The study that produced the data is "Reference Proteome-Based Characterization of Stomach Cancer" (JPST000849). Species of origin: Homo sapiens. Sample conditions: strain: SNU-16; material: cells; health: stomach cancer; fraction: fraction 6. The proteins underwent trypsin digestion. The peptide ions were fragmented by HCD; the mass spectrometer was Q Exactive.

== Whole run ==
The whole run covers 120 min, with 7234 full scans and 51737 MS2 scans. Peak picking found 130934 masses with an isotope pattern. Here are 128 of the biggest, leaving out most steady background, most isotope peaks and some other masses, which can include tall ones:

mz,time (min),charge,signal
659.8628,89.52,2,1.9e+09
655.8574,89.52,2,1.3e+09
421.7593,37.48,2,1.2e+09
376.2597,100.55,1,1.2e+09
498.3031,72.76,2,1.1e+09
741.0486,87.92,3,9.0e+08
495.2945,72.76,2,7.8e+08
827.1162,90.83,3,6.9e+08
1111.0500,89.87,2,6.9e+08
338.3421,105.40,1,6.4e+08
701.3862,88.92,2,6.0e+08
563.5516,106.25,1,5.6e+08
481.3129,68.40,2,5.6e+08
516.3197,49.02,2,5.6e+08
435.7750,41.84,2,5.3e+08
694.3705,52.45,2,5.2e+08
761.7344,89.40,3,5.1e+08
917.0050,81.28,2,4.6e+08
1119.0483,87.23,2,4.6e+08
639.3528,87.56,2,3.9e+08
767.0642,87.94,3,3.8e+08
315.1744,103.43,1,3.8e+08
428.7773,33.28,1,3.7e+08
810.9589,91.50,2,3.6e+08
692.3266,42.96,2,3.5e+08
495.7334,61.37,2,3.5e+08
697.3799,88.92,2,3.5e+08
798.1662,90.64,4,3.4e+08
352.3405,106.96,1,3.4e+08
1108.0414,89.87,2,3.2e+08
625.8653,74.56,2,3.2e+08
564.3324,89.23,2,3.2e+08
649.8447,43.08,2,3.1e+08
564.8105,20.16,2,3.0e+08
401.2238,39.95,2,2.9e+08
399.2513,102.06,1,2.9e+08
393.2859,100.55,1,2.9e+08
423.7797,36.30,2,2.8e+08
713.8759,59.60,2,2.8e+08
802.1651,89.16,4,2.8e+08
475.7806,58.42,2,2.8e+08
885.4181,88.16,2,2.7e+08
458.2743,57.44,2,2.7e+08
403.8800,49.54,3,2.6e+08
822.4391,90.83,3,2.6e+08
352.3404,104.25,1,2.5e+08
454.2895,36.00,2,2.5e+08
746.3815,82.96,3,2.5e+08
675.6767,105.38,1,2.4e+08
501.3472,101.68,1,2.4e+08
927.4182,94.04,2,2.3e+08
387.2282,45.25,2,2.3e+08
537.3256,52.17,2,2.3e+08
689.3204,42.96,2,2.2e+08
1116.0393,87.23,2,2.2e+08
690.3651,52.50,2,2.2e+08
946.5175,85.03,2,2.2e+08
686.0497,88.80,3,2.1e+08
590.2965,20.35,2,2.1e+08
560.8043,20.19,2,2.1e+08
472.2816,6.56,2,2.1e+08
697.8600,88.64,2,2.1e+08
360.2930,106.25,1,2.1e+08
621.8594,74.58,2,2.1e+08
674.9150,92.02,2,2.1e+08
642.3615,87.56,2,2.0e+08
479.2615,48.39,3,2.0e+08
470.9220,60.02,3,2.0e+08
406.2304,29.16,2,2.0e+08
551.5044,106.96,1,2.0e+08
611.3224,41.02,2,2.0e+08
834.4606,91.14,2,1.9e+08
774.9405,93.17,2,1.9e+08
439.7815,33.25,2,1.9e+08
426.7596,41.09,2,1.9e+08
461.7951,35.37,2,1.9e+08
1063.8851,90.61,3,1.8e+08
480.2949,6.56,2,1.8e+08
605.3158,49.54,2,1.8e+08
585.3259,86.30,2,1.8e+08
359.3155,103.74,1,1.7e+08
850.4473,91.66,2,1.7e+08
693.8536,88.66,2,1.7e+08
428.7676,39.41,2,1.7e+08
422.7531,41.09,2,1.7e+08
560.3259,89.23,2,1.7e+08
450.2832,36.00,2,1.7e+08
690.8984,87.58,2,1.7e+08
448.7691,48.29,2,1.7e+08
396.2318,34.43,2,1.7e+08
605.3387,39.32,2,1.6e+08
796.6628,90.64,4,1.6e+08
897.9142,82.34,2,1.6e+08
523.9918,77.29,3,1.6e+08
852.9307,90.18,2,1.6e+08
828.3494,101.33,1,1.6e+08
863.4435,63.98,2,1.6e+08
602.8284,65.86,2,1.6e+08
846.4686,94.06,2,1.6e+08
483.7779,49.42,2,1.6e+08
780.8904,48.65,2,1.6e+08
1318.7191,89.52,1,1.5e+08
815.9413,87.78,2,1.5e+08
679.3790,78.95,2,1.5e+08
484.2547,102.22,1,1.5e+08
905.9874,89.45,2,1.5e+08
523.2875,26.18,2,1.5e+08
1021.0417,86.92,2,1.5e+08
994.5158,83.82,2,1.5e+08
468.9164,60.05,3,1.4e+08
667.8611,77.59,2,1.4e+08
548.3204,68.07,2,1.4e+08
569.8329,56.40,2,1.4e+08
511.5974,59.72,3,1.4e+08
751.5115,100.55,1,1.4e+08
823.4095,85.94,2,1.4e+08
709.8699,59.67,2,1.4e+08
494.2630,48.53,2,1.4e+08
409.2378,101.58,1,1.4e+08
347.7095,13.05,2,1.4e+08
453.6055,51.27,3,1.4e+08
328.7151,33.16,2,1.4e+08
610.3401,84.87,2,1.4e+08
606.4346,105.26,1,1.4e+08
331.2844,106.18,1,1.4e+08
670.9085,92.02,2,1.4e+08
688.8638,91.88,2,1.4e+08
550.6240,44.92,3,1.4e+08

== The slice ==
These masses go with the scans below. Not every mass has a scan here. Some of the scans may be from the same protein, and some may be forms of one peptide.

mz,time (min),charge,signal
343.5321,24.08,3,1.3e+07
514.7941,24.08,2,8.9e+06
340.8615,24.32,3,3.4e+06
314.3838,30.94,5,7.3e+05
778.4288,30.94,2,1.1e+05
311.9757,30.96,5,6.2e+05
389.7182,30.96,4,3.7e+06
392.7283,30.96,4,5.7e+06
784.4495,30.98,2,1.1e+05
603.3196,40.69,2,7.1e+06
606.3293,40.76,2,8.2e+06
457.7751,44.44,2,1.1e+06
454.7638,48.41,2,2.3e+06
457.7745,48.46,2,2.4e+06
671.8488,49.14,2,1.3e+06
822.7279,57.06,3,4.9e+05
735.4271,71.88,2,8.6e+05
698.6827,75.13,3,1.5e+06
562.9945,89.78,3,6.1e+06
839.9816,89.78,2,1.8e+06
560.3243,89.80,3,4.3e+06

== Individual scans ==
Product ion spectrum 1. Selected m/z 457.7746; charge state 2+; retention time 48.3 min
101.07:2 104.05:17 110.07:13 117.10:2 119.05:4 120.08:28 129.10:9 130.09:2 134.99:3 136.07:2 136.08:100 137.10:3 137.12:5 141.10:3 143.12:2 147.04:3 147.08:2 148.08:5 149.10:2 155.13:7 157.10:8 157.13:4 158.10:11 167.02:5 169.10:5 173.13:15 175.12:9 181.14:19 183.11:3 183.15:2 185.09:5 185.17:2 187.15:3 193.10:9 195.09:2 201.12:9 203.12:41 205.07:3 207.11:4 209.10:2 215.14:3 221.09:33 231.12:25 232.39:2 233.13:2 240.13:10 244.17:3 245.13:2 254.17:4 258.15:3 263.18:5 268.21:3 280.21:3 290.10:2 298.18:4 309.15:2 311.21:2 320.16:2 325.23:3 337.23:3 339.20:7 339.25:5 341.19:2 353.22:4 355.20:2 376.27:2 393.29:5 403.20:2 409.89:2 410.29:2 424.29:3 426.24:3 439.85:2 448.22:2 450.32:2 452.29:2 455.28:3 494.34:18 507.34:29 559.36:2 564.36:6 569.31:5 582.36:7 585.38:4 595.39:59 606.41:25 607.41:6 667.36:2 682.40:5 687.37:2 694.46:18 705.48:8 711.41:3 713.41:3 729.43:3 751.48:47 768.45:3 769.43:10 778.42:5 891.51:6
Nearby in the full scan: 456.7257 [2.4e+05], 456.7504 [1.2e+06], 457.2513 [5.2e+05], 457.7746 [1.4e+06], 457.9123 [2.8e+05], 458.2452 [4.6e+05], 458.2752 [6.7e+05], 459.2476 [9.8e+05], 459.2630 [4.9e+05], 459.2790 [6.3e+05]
Candidates, best first:
* YGVTTIVR[Label:13C(6)]: 50%
* YGVTTLVR[Label:13C(6)]: 50%
These differ only by I and L, which have the same mass.
Source protein: Protein tyrosine phosphatase type IVA 1 (PTP4A1, Q93096) (or a close relative)
What each peak is under the best match: y1 +R[Label:13C(6)] 181.14; y2 +V 280.21; y3 +I 393.29; y4 +T 494.34; y5 +T 595.39; y6 +V 694.46; y7 +G 751.48; b2 +YG 221.09; b3 +V 320.16; y2-NH3 263.18; y3-NH3 376.27; b4-H2O 403.20; a2 193.10; int(GVT-H2O) 240.13; int(GVT) 258.15; Y immonium 136.08

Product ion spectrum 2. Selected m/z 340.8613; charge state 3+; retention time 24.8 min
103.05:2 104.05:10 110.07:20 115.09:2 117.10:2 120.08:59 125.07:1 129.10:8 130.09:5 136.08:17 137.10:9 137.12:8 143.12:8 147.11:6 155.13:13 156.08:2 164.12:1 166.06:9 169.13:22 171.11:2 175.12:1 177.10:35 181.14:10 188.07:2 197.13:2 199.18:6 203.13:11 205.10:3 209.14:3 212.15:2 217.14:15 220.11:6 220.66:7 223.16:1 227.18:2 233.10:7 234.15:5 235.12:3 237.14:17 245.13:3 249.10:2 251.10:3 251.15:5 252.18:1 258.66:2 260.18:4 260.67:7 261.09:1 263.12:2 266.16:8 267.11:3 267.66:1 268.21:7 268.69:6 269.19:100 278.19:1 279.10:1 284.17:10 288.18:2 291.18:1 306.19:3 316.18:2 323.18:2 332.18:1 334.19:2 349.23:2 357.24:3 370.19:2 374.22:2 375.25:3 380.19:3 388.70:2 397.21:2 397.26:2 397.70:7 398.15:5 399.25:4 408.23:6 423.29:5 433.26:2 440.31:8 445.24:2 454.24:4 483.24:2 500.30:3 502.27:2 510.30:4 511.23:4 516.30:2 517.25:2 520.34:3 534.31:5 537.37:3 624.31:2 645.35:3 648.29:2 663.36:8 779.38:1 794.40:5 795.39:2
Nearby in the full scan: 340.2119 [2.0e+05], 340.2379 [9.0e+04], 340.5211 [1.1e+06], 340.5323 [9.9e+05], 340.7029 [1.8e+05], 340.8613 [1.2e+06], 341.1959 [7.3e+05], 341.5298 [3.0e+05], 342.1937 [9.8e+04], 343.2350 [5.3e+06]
Candidates, best first:
* ILMEHIHK: 99%
Source protein: Large ribosomal subunit protein eL19 (RPL19, P84098)
What each peak is: y1 +K 147.11; y2 +H 284.17; y3 +I 397.26; y4 +H 534.31; y4^2 267.66; y5 +E 663.36; y5^2 332.18; y6 +M 794.40; y6^2 397.70; y7^2 +L 454.24; b2 +IL 227.18; b5 +MEH 624.31; y1-H2O 129.10; y1-NH3 130.09; y2-H2O 266.16; y4-H2O 516.30; y5-H2O 645.35; y5-H2O^2 323.18; y6-H2O^2 388.70; y7-H2O^2 445.24; a2 199.18; M immonium 104.05; H immonium 110.07

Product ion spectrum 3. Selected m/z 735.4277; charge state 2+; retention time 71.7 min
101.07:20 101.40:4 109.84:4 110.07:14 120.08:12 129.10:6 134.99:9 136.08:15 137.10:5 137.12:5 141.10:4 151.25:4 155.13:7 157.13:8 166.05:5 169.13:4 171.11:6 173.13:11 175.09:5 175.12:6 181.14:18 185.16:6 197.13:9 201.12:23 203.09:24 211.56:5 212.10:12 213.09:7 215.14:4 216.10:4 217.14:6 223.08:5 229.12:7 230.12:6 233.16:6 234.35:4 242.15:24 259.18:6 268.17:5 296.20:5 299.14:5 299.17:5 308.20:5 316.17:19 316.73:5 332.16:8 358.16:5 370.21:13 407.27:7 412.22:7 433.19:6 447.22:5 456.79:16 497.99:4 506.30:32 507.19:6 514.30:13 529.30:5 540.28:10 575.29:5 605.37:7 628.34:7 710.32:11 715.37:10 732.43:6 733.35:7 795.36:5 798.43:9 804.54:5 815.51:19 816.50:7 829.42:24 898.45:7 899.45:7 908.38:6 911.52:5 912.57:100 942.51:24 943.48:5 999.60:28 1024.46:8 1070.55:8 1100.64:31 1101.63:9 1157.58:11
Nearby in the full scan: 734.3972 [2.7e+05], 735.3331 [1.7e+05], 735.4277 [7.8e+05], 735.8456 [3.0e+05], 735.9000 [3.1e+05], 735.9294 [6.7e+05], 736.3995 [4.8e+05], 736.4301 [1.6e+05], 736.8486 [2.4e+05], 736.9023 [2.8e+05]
Candidates, best first:
* AGLQTSPPIVPLDR[Label:13C(6)]: 99%
Source protein: Peroxisomal membrane protein PEX16 (PEX16, Q9Y5Y5)
What each peak is: y1 +R[Label:13C(6)] 181.14; y4 +PLD 506.30; y5 +V 605.37; y7 +PI 815.51; y8 +P 912.57; y8^2 456.79; y9 +S 999.60; y10 +T 1100.64; b3 +AGL 242.15; b4 +Q 370.21; b6-H2O 540.28; a2 101.07; int(GLQ) 299.17; int(PPI) 308.20; int(PPIV) 407.27

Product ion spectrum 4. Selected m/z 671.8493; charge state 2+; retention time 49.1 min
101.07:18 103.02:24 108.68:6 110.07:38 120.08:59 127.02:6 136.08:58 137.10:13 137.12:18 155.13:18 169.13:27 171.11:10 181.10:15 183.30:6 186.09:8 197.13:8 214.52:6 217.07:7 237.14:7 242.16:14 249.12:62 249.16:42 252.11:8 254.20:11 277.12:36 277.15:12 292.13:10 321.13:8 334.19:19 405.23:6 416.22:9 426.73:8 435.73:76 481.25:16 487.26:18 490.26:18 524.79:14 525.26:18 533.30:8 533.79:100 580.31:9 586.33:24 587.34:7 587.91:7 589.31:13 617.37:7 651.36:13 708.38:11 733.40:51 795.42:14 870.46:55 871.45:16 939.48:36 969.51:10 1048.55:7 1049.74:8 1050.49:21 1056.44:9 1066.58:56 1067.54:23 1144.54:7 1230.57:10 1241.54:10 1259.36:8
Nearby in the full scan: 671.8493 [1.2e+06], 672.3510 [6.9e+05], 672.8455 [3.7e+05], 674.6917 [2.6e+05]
Candidates, best first:
* FEPVHFVASSSK[Label:13C(6)15N(2)]: 99%
Source protein: NF-kappa-B-repressing factor (NKRF, O15226)
What each peak is: y1 +K[Label:13C(6)15N(2)] 155.13; y2 +S 242.16; y4 +SS 416.22; y5 +A 487.26; y6 +V 586.33; y7 +F 733.40; y8 +H 870.46; y8^2 435.73; y10 +PV 1066.58; y10^2 533.79; b2 +FE 277.12; y1-H2O 137.12; y8-H2O^2 426.73; y10-H2O^2 524.79; y11-H2O^2 589.31; a2 249.12; int(PV-CO) 169.13; int(VA) 171.11; int(PV) 197.13; int(VH) 237.14; int(PVH) 334.19; int(PVHF) 481.25; H immonium 110.07; F immonium 120.08

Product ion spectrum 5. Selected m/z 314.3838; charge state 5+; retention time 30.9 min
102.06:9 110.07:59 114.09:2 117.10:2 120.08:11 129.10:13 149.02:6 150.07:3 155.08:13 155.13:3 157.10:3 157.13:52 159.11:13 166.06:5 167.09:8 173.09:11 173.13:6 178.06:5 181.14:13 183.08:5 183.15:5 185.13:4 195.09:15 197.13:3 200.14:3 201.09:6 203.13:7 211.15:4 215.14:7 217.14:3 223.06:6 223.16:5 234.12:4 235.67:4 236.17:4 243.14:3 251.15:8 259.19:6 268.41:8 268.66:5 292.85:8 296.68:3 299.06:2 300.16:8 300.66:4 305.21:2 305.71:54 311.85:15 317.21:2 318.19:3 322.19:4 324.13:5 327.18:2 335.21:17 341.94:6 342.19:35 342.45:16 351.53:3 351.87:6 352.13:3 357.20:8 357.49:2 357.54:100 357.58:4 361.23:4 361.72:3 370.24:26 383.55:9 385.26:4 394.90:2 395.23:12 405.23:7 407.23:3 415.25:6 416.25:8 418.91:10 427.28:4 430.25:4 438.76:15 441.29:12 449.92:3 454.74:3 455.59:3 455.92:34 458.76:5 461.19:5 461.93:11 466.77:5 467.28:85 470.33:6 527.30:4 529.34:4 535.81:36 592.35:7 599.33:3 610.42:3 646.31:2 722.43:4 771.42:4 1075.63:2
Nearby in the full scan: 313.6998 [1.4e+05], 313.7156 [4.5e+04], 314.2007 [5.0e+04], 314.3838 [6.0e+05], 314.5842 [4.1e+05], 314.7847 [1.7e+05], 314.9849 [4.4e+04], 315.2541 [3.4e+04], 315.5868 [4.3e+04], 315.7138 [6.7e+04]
Candidates, best first:
* AIEALHGHELR[Label:13C(6)]PGR[Label:13C(6)]: 99%
Source protein: RNA-binding protein 14 (RBM14, Q96PK6)
What each peak is: y1 +R[Label:13C(6)] 181.14; y3 +PG 335.21; y5 +LR[Label:13C(6)] 610.42; y5^2 305.71; y6^2 +E 370.24; y7^2 +H 438.76; y7^3 292.85; y8^2 +G 467.28; y8^3 311.85; y9^2 +H 535.81; y9^3 357.54; y10^2 +L 592.35; y10^3 395.23; y11^3 +A 418.91; y12^3 +E 461.93; b2 +AI 185.13; y3-H2O 317.21; y3-NH3 318.19; y6-NH3 722.43; y6-H2O^2 361.23; y6-NH3^2 361.72; y7-NH3^2 430.25; y8-NH3^2 458.76; y9-NH3^2 527.30; a2 157.13; int(PG) 155.08; int(HG-CO) 167.09; int(EA-CO) 173.09; int(EA-H2O) 183.08; int(HG) 195.09; int(EA) 201.09; int(IE-CO) 215.14; int(LH-CO) 223.16; int(IE) 243.14; int(LH) 251.15; int(ALH) 322.19; int(GHE) 324.13; int(HGHE) 461.19; E immonium 102.06; H immonium 110.07

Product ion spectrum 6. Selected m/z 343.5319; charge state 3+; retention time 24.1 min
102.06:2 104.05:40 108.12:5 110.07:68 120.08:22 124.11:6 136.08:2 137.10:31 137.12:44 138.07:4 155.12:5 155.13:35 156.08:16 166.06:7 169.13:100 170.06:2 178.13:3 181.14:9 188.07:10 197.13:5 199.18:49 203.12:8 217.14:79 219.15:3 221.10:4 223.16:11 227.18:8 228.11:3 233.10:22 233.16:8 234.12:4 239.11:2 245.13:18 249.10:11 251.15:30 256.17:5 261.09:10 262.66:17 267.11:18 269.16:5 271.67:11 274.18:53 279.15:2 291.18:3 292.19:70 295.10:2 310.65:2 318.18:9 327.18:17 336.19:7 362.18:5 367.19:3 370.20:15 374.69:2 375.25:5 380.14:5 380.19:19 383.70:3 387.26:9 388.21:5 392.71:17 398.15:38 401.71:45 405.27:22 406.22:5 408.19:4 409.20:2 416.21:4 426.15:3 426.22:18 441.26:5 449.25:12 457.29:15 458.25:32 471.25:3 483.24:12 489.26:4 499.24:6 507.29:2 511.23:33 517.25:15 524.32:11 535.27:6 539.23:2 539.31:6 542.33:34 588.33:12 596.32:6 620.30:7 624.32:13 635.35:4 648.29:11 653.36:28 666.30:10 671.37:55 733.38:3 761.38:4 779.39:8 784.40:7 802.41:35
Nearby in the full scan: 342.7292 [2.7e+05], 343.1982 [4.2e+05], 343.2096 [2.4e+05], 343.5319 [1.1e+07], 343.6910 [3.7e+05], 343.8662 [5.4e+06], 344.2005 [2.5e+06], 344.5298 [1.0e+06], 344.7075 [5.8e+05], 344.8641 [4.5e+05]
Relative to scan 2, the neutral mass is about 8.01 Da heavier. The peaks in common include that scan's b2 and b5. Shifted by that mass, divided by the ion's charge: scan 2's y1 to 155.13, y2 to 292.19, y3 to 405.27, y4 to 542.33, y4^2 to 271.67.
Candidates, best first:
* ILMEHIHK[Label:13C(6)15N(2)]: 99%
Source protein: Large ribosomal subunit protein eL19 (RPL19, P84098)
What each peak is: y1 +K[Label:13C(6)15N(2)] 155.13; y2 +H 292.19; y3 +I 405.27; y4 +H 542.33; y4^2 271.67; y5 +E 671.37; y5^2 336.19; y6 +M 802.41; y6^2 401.71; y7^2 +L 458.25; b2 +IL 227.18; b5 +MEH 624.32; y1-H2O 137.12; y2-H2O 274.18; y3-H2O 387.26; y4-H2O 524.32; y5-H2O 653.36; y5-H2O^2 327.18; y6-H2O 784.40; y6-H2O^2 392.71; y7-H2O^2 449.25; a2 199.18; a5 596.32; int(EHI-H2O) 362.18; int(MEH-H2O) 380.14; int(EHI) 380.19; int(HIH) 388.21; int(MEH) 398.15; int(LMEH) 511.23; int(EHIH) 517.25; E immonium 102.06; M immonium 104.05; H immonium 110.07

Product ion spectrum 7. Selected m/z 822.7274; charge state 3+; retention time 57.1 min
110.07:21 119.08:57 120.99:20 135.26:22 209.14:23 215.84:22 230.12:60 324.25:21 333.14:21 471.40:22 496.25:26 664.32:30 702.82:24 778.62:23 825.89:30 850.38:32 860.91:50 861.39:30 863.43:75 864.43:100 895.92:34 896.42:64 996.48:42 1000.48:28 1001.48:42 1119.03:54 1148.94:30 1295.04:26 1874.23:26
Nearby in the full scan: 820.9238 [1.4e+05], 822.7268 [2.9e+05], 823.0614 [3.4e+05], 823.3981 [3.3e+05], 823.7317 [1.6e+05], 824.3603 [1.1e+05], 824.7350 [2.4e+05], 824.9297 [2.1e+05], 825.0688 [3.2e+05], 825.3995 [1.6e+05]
Candidates, best first:
* TQSSASLAASYAAQQHPQ[Deamidated]AAASYR: 80%
Source protein: RNA-binding protein 14 (RBM14, Q96PK6), if the peptide is right
What each peak is: y4 496.25; y8 864.43; y9 +H 1001.48; y16^2 860.91; y17^2 +A 896.42; y19^2 +SL 996.48; y22^2 +SSA 1119.03; b2 +TQ 230.12; int(SSAS) 333.14; H immonium 110.07

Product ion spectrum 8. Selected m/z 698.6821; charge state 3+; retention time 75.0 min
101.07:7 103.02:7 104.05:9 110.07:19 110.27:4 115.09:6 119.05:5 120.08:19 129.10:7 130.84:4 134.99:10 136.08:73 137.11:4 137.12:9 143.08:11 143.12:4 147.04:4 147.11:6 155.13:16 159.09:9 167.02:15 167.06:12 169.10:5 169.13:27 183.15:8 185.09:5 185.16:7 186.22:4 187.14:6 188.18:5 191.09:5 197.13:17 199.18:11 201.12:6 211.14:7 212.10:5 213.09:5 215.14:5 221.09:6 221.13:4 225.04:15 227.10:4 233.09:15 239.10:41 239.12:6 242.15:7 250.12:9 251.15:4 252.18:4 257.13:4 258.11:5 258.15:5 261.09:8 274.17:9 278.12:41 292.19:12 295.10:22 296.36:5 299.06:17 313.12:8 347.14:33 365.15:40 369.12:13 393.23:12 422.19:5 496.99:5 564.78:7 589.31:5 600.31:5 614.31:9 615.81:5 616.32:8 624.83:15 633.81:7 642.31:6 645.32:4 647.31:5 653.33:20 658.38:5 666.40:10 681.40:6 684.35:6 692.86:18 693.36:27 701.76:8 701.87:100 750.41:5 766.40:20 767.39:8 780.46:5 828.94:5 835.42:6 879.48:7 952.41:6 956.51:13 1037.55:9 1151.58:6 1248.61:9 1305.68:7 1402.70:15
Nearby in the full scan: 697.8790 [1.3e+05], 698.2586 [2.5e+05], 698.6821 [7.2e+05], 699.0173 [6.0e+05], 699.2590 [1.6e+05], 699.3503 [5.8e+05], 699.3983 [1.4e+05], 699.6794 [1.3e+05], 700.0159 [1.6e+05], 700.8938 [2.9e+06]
Candidates, best first:
* YNSMPVPGPNGTILMETHK[Label:13C(6)15N(2)]: 99%
Source protein: High affinity copper uptake protein 1 (SLC31A1, O15431)
What each peak is: y1 +K[Label:13C(6)15N(2)] 155.13; y2 +H 292.19; y3 +T 393.23; y5 +ME 653.33; y6 +L 766.40; y7 +I 879.48; y9 +GT 1037.55; y10 +N 1151.58; y11^2 +P 624.83; y12 +G 1305.68; y13 +P 1402.70; y13^2 701.87; b2 +YN 278.12; b3 +S 365.15; y1-H2O 137.12; y2-H2O 274.17; y11-H2O^2 615.81; y11-NH3^2 616.32; y13-H2O^2 692.86; y13-NH3^2 693.36; b2-NH3 261.09; b3-H2O 347.14; a2 250.12; int(PV-CO) 169.13; int(TI-CO) 187.14; int(PV) 197.13; int(PN) 212.10; int(TI) 215.14; int(TH) 239.12; M immonium 104.05; H immonium 110.07; Y immonium 136.08

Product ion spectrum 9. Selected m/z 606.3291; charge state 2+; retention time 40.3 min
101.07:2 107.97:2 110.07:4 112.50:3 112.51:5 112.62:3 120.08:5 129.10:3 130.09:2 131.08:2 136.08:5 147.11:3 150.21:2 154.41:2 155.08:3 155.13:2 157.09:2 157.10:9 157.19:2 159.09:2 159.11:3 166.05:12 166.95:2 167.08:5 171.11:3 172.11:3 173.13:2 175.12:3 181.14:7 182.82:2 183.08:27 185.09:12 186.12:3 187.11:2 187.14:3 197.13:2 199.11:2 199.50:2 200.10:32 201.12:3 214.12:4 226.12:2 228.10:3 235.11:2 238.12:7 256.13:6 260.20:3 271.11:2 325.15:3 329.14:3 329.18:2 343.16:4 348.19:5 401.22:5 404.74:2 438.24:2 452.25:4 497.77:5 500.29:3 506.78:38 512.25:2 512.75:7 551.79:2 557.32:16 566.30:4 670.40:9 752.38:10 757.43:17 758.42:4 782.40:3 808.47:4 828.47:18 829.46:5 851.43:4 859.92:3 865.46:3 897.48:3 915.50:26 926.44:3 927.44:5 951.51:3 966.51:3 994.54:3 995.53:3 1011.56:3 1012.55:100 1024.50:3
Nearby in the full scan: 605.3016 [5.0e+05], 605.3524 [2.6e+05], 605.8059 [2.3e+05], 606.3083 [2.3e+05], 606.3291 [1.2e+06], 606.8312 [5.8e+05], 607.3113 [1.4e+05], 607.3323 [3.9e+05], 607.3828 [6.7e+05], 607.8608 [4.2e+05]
Candidates, best first:
* AQPSASLGVGYR[Label:13C(6)]: 99%
Source protein: RNA-binding protein 14 (RBM14, Q96PK6)
What each peak is: y1 +R[Label:13C(6)] 181.14; y3 +GY 401.22; y4 +V 500.29; y5 +G 557.32; y6 +L 670.40; y7 +S 757.43; y8 +A 828.47; y9 +S 915.50; y10 +P 1012.55; y10^2 506.78; b2 +AQ 200.10; y10-H2O 994.54; y10-NH3 995.53; y10-H2O^2 497.77; b2-NH3 183.08; b10-NH3 851.43; a2 172.11; int(GV-CO) 129.10; int(GV) 157.10; int(PS-H2O) 167.08; int(LG) 171.11; int(SL-CO) 173.13; int(PS) 185.09; int(SL) 201.12; int(GVG) 214.12; int(QP) 226.12; int(PSA-H2O) 238.12; int(PSA) 256.13; int(ASLG) 329.18; int(PSAS) 343.16; Q immonium 101.07; Y immonium 136.08

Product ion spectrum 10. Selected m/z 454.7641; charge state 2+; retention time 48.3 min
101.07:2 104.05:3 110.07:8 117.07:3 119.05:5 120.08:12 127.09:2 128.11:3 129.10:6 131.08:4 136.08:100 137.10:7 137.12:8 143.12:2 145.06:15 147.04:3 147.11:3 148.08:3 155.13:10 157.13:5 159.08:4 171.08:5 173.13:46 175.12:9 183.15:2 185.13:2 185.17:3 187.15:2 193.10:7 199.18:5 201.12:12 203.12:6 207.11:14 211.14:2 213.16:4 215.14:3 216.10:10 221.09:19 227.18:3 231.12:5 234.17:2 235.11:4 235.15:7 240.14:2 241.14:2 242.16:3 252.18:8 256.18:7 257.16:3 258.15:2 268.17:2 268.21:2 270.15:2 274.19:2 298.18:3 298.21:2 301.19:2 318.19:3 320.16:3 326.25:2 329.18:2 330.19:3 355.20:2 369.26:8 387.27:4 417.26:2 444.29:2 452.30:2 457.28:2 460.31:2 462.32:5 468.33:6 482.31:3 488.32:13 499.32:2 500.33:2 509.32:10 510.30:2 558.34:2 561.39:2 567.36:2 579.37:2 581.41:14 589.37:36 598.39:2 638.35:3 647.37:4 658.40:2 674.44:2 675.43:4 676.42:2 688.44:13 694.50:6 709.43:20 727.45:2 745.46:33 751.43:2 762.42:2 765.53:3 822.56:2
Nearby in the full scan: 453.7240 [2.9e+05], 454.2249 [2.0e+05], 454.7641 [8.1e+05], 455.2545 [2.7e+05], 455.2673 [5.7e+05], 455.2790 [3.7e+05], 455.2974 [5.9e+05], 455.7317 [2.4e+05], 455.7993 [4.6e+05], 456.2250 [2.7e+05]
Candidates, best first:
* YGVTTIVR: 50%
* YGVTTLVR: 50%
These differ only by I and L, which have the same mass.
Source protein: Protein tyrosine phosphatase type IVA 1 (PTP4A1, Q93096) (or a close relative)
What each peak is under the best match: y1 +R 175.12; y2 +V 274.19; y3 +I 387.27; y4 +T 488.32; y5 +T 589.37; y6 +V 688.44; y7 +G 745.46; b2 +YG 221.09; b3 +V 320.16; y2-H2O 256.18; y2-NH3 257.16; y3-H2O 369.26; y7-H2O 727.45; a2 193.10; int(GVT-H2O) 240.14; int(GVT) 258.15; Y immonium 136.08

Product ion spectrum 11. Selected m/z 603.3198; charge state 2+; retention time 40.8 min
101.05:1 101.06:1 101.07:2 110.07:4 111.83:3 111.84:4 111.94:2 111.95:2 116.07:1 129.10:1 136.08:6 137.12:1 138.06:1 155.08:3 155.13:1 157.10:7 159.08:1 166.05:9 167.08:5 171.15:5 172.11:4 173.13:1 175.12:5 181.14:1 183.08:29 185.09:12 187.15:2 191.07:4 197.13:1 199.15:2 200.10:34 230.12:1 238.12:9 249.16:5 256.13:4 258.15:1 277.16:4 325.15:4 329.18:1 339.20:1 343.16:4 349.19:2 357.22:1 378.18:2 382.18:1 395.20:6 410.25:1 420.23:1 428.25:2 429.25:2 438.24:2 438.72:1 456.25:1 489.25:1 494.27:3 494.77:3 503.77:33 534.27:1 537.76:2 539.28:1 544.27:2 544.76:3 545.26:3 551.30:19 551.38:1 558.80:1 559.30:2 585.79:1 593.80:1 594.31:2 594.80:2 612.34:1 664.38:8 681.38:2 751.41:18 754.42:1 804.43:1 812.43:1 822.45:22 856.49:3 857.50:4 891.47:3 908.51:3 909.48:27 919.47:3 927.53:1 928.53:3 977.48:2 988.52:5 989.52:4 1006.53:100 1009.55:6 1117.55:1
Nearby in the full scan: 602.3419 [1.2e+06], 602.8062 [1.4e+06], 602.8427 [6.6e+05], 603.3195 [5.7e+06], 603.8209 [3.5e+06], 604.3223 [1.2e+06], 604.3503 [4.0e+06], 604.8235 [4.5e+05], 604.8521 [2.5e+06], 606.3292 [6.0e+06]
Relative to scan 9, this peptide measures about 6.02 Da lighter. Shared peaks include that scan's b2. Shifted by that mass: that scan's y1 to 175.12, y3 to 395.20, y4 to 494.27, y5 to 551.30, y6 to 664.38.
Candidates, best first:
* AQPSASLGVGYR: 99%
Source protein: RNA-binding protein 14 (RBM14, Q96PK6)
What each peak is: y1 +R 175.12; y3 +GY 395.20; y4 +V 494.27; y5 +G 551.30; y6 +L 664.38; y7 +S 751.41; y8 +A 822.45; y9 +S 909.48; y10 +P 1006.53; y10^2 503.77; b2 +AQ 200.10; y3-NH3 378.18; y5-NH3 534.27; y8-H2O 804.43; y9-H2O 891.47; y10-H2O 988.52; y10-NH3 989.52; y10-H2O^2 494.77; y11-H2O^2 558.80; b2-NH3 183.08; a2 172.11; int(GV-CO) 129.10; int(GV) 157.10; int(SA) 159.08; int(PS-H2O) 167.08; int(PS) 185.09; int(PSA-H2O) 238.12; int(PSA) 256.13; int(SLG) 258.15; int(ASLG) 329.18; int(PSAS) 343.16; int(SLGV) 357.22; int(PSASL) 456.25; Q immonium 101.07; Y immonium 136.08

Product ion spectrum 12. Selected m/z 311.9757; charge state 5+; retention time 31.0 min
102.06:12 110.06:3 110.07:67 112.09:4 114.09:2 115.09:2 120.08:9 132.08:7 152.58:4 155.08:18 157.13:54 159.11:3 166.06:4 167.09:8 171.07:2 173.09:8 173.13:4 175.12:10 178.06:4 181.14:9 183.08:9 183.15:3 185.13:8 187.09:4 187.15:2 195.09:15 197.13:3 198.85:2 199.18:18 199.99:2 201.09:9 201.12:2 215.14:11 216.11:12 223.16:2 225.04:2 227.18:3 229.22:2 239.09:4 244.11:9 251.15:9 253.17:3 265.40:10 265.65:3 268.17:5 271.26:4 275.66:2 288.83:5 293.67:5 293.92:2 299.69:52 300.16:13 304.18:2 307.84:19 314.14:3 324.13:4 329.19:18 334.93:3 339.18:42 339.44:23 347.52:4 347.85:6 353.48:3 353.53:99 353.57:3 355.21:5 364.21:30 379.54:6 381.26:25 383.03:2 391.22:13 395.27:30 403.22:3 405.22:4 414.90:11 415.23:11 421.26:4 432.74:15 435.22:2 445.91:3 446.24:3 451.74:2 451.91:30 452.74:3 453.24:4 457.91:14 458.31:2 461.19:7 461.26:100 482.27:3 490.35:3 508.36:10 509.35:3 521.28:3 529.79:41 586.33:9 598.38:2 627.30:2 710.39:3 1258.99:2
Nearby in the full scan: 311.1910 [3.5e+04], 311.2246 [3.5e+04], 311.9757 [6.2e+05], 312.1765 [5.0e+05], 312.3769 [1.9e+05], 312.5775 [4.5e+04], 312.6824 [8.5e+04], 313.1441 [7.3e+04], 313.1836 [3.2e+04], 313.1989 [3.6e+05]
Compared with scan 5, this peptide measures about 12.04 Da lighter. Shared peaks include scan 5's b2. Moved by the same mass, divided by the ion's charge: that scan's y5 to 598.38, y5^2 to 299.69, y6^2 to 364.21, y7^2 to 432.74, y7^3 to 288.83.
Candidates, best first:
* AIEALHGHELRPGR: 99%
Source protein: RNA-binding protein 14 (RBM14, Q96PK6)
What each peak is: y1 +R 175.12; y3 +PG 329.19; y5 +LR 598.38; y5^2 299.69; y6^2 +E 364.21; y7^2 +H 432.74; y7^3 288.83; y8^2 +G 461.26; y8^3 307.84; y9^2 +H 529.79; y9^3 353.53; y10^2 +L 586.33; y10^3 391.22; y11^3 +A 414.90; y12^3 +E 457.91; b2 +AI 185.13; y6-NH3 710.39; y6-H2O^2 355.21; y8-NH3^2 452.74; y9-NH3^2 521.28; a2 157.13; int(PG) 155.08; int(HG-CO) 167.09; int(EA-CO) 173.09; int(EA-H2O) 183.08; int(HG) 195.09; int(EA) 201.09; int(LH-CO) 223.16; int(LH) 251.15; int(GHE) 324.13; E immonium 102.06; H immonium 110.07; R-NH3 immonium 112.09; y11^3 M+1 415.23

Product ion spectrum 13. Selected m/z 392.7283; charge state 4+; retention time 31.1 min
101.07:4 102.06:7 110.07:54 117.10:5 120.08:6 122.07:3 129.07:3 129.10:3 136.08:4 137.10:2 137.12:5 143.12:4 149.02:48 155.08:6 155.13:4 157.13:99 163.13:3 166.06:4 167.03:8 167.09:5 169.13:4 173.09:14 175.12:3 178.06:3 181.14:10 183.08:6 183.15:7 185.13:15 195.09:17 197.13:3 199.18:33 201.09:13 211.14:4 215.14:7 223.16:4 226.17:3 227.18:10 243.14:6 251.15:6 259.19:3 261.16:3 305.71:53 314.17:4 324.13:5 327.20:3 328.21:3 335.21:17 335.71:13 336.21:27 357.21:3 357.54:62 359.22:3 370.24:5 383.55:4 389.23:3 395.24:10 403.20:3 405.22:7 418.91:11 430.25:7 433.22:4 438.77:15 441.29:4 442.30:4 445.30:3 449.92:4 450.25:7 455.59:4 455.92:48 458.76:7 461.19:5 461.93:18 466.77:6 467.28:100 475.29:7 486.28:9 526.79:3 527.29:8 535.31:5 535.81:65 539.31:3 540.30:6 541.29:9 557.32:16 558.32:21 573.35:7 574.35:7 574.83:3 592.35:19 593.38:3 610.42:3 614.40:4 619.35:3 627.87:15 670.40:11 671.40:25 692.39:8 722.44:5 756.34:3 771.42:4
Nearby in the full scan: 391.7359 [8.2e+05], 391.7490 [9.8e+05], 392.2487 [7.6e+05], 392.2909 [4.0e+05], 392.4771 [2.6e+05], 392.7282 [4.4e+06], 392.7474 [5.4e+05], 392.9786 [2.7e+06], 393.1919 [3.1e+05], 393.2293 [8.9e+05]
The same neutral mass as scan 5, in a different charge state and at about the same time. The peaks in common include that scan's y7^2, y8^2, y9^2, y9^3, y10^2, y10^3, y11^3 and y12^3.
Candidates, best first:
* AIEALHGHELR[Label:13C(6)]PGR[Label:13C(6)]: 99%
Source protein: RNA-binding protein 14 (RBM14, Q96PK6)
What each peak is: y1 +R[Label:13C(6)] 181.14; y3 +PG 335.21; y5 +LR[Label:13C(6)] 610.42; y5^2 305.71; y6^2 +E 370.24; y7^2 +H 438.77; y8^2 +G 467.28; y9^2 +H 535.81; y9^3 357.54; y10^2 +L 592.35; y10^3 395.24; y11^2 +A 627.87; y11^3 418.91; y12^3 +E 461.93; b2 +AI 185.13; b3 +E 314.17; y1-H2O 163.13; y6-NH3 722.44; y7-NH3^2 430.25; y8-NH3^2 458.76; y9-NH3^2 527.29; y11-NH3^2 619.35; a2 157.13; int(PG) 155.08; int(HG-CO) 167.09; int(EA-CO) 173.09; int(EA-H2O) 183.08; int(HG) 195.09; int(EA) 201.09; int(IE-CO) 215.14; int(LH-CO) 223.16; int(IE) 243.14; int(LH) 251.15; int(GHE) 324.13; int(HGHE) 461.19; E immonium 102.06; H immonium 110.07

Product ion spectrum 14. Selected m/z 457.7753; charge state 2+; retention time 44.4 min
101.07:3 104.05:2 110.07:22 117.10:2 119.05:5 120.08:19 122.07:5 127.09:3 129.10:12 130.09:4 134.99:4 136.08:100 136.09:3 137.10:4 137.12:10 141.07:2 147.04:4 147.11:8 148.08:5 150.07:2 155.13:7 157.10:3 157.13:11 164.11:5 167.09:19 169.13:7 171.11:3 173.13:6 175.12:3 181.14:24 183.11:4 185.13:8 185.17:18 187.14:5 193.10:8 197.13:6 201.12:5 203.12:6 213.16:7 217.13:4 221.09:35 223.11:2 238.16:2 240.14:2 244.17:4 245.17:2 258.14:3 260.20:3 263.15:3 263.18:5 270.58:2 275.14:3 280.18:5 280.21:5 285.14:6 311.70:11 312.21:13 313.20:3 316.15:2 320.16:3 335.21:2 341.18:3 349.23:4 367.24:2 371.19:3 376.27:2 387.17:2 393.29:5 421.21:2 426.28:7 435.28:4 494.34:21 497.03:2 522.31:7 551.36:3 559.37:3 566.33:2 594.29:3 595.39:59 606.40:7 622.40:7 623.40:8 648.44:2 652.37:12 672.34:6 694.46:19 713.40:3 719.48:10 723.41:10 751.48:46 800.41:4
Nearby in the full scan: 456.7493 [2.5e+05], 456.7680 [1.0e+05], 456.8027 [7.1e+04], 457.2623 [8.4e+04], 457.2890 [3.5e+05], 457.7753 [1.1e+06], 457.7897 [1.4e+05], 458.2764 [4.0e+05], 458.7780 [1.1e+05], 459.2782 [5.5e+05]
Candidates, best first:
* YGVTTIVR[Label:13C(6)]: 50%
* YGVTTLVR[Label:13C(6)]: 50%
These differ only by I and L, which have the same mass.
Source protein: Protein tyrosine phosphatase type IVA 1 (PTP4A1, Q93096) (or a close relative)
What each peak is under the best match: y1 +R[Label:13C(6)] 181.14; y2 +V 280.21; y3 +I 393.29; y4 +T 494.34; y5 +T 595.39; y6 +V 694.46; y7 +G 751.48; b2 +YG 221.09; b3 +V 320.16; b4 +T 421.21; y1-NH3 164.11; y2-NH3 263.18; y3-NH3 376.27; y7-H2O^2 367.24; a2 193.10; int(GV-CO) 129.10; int(GV) 157.10; int(VT-CO) 173.13; int(VT-H2O) 183.11; int(IV-CO) 185.17; int(VT) 201.12; int(IV) 213.16; int(GVT-H2O) 240.14; int(GVT) 258.14; Y immonium 136.08

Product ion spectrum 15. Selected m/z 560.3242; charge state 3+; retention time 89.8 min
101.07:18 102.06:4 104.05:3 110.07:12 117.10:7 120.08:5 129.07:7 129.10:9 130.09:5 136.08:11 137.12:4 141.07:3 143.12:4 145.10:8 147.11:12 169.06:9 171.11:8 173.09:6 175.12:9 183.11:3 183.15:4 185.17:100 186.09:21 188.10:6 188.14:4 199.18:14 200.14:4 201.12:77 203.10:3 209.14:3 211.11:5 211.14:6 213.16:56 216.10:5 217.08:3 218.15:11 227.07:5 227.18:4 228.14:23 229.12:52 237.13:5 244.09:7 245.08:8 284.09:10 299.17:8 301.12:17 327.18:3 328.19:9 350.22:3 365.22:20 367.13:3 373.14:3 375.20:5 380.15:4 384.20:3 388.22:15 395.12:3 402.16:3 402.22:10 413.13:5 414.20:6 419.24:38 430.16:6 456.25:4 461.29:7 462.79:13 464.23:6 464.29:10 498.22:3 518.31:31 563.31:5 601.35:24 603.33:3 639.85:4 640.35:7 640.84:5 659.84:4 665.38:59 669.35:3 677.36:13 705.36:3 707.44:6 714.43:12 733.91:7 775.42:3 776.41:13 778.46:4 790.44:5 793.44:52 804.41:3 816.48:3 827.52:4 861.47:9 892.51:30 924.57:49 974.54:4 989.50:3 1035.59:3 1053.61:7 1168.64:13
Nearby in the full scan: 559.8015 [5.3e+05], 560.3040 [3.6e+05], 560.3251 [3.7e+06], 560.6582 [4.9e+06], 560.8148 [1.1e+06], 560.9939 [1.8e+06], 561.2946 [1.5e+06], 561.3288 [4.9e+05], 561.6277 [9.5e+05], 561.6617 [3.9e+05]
Candidates, best first:
* VLLGQDEPLIHVFAK: 99%
Source protein: Proteasome assembly chaperone 3 (PSMG3, Q9BT73)
What each peak is: y1 +K 147.11; y2 +A 218.15; y3 +F 365.22; y3^2 183.11; y4 +V 464.29; y5 +H 601.35; y6 +I 714.43; y7 +L 827.52; y8 +P 924.57; y8^2 462.79; y9 +E 1053.61; y10 +D 1168.64; y12^2 +GQ 677.36; y13^2 +L 733.91; y14^2 +L 790.44; b2 +VL 213.16; y1-H2O 129.10; y1-NH3 130.09; y2-H2O 200.14; y2-NH3 201.12; y9-H2O 1035.59; y9-H2O^2 518.31; y11-H2O^2 639.85; a2 185.17; int(LG-CO) 143.12; int(LG) 171.11; int(PL-CO) 183.15; int(GQ) 186.09; int(LL-CO) 199.18; int(HV-CO) 209.14; int(PL) 211.14; int(QD-CO) 216.10; int(DE-CO) 217.08; int(DE-H2O) 227.07; int(LL) 227.18; int(HV) 237.13; int(QD) 244.09; int(DE) 245.08; int(LGQ) 299.17; int(GQD) 301.12; int(IHV) 350.22; int(QDE) 373.14; int(HVF) 384.20; int(LGQD) 414.20; int(GQDE) 430.16; int(PLIH) 461.29; Q immonium 101.07; E immonium 102.06; H immonium 110.07; F immonium 120.08

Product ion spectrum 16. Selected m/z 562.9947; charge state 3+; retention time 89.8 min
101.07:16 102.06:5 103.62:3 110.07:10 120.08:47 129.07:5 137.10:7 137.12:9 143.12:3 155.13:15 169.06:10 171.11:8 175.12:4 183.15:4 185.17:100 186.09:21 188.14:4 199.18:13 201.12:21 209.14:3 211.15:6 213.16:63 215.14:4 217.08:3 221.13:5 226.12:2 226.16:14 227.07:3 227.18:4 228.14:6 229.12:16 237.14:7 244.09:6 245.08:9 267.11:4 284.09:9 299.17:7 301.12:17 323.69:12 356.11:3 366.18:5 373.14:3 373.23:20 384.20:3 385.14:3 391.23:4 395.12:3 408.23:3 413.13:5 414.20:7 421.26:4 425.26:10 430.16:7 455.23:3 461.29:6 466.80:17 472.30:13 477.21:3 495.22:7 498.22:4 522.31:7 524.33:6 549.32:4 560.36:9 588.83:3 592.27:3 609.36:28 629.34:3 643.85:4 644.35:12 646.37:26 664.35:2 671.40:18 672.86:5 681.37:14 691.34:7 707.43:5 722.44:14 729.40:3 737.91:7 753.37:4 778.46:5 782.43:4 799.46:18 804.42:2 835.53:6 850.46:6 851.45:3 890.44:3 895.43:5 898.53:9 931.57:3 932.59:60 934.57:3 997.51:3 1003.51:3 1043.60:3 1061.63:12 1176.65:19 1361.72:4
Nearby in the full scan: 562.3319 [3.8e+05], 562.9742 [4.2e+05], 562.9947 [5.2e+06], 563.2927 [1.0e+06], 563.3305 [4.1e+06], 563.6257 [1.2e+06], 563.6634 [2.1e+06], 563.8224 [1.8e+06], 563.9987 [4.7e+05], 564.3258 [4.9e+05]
Compared with scan 15, this peptide measures about 8.01 Da heavier. The peaks in common include that scan's b2. Shifted by that mass: scan 15's y1 to 155.13, y2 to 226.16, y3 to 373.23, y4 to 472.30, y5 to 609.36.
Candidates, best first:
* VLLGQDEPLIHVFAK[Label:13C(6)15N(2)]: 99%
Source protein: Proteasome assembly chaperone 3 (PSMG3, Q9BT73)
What each peak is: y1 +K[Label:13C(6)15N(2)] 155.13; y2 +A 226.16; y3 +F 373.23; y4 +V 472.30; y5 +H 609.36; y6 +I 722.44; y7 +L 835.53; y8 +P 932.59; y8^2 466.80; y9 +E 1061.63; y10 +D 1176.65; y10^2 588.83; y12 +GQ 1361.72; y12^2 681.37; y13^2 +L 737.91; b2 +VL 213.16; y1-H2O 137.12; y2-NH3 209.14; y9-H2O^2 522.31; y11-H2O^2 643.85; y11-NH3^2 644.35; y12-NH3^2 672.86; y13-NH3^2 729.40; a2 185.17; int(LG-CO) 143.12; int(LG) 171.11; int(PL-CO) 183.15; int(GQ) 186.09; int(LL-CO) 199.18; int(PL) 211.15; int(DE-CO) 217.08; int(DE-H2O) 227.07; int(LL) 227.18; int(HV) 237.14; int(QD) 244.09; int(DE) 245.08; int(LGQ) 299.17; int(GQD) 301.12; int(QDE) 373.14; int(HVF) 384.20; int(LGQD) 414.20; int(GQDE) 430.16; int(PLIH) 461.29; int(PLIHV) 560.36; Q immonium 101.07; E immonium 102.06; H immonium 110.07; F immonium 120.08

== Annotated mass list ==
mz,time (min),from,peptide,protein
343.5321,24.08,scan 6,ILMEHIHK[Label:13C(6)15N(2)],RPL19
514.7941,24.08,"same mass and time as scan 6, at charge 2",ILMEHIHK[Label:13C(6)15N(2)],RPL19
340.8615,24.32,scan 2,ILMEHIHK,RPL19
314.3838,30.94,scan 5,AIEALHGHELR[Label:13C(6)]PGR[Label:13C(6)],RBM14
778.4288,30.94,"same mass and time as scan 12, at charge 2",AIEALHGHELRPGR,RBM14
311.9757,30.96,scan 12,AIEALHGHELRPGR,RBM14
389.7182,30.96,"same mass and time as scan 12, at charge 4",AIEALHGHELRPGR,RBM14
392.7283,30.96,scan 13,AIEALHGHELR[Label:13C(6)]PGR[Label:13C(6)],RBM14
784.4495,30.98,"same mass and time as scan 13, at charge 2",AIEALHGHELR[Label:13C(6)]PGR[Label:13C(6)],RBM14
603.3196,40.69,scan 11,AQPSASLGVGYR,RBM14
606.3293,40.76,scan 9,AQPSASLGVGYR[Label:13C(6)],RBM14
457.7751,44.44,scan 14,YGVTTIVR[Label:13C(6)] (I or L uncertain),PTP4A1 (or a close relative)
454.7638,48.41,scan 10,YGVTTIVR (I or L uncertain),PTP4A1 (or a close relative)
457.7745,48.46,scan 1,YGVTTIVR[Label:13C(6)] (I or L uncertain),PTP4A1 (or a close relative)
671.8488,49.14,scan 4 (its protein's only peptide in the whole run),FEPVHFVASSSK[Label:13C(6)15N(2)],NKRF (rests on one peptide)
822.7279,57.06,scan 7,TQSSASLAASYAAQQHPQ[Deamidated]AAASYR (uncertain),"RBM14, if the peptide is right"
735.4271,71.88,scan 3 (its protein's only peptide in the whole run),AGLQTSPPIVPLDR[Label:13C(6)],PEX16 (rests on one peptide)
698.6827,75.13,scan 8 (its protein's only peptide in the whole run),YNSMPVPGPNGTILMETHK[Label:13C(6)15N(2)],SLC31A1 (rests on one peptide)
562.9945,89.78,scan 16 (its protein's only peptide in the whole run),VLLGQDEPLIHVFAK[Label:13C(6)15N(2)],PSMG3 (rests on one peptide)
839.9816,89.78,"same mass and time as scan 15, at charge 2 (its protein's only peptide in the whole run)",VLLGQDEPLIHVFAK,PSMG3 (rests on one peptide)
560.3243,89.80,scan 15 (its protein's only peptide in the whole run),VLLGQDEPLIHVFAK,PSMG3 (rests on one peptide)

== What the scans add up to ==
- Scans 5, 9, 11, 12 and 13: 2 peptides of RNA-binding protein 14 (RBM14, Q96PK6). These scans cover residues 51-64 and 251-262 of its 669 residues. Scan 7 may belong here too.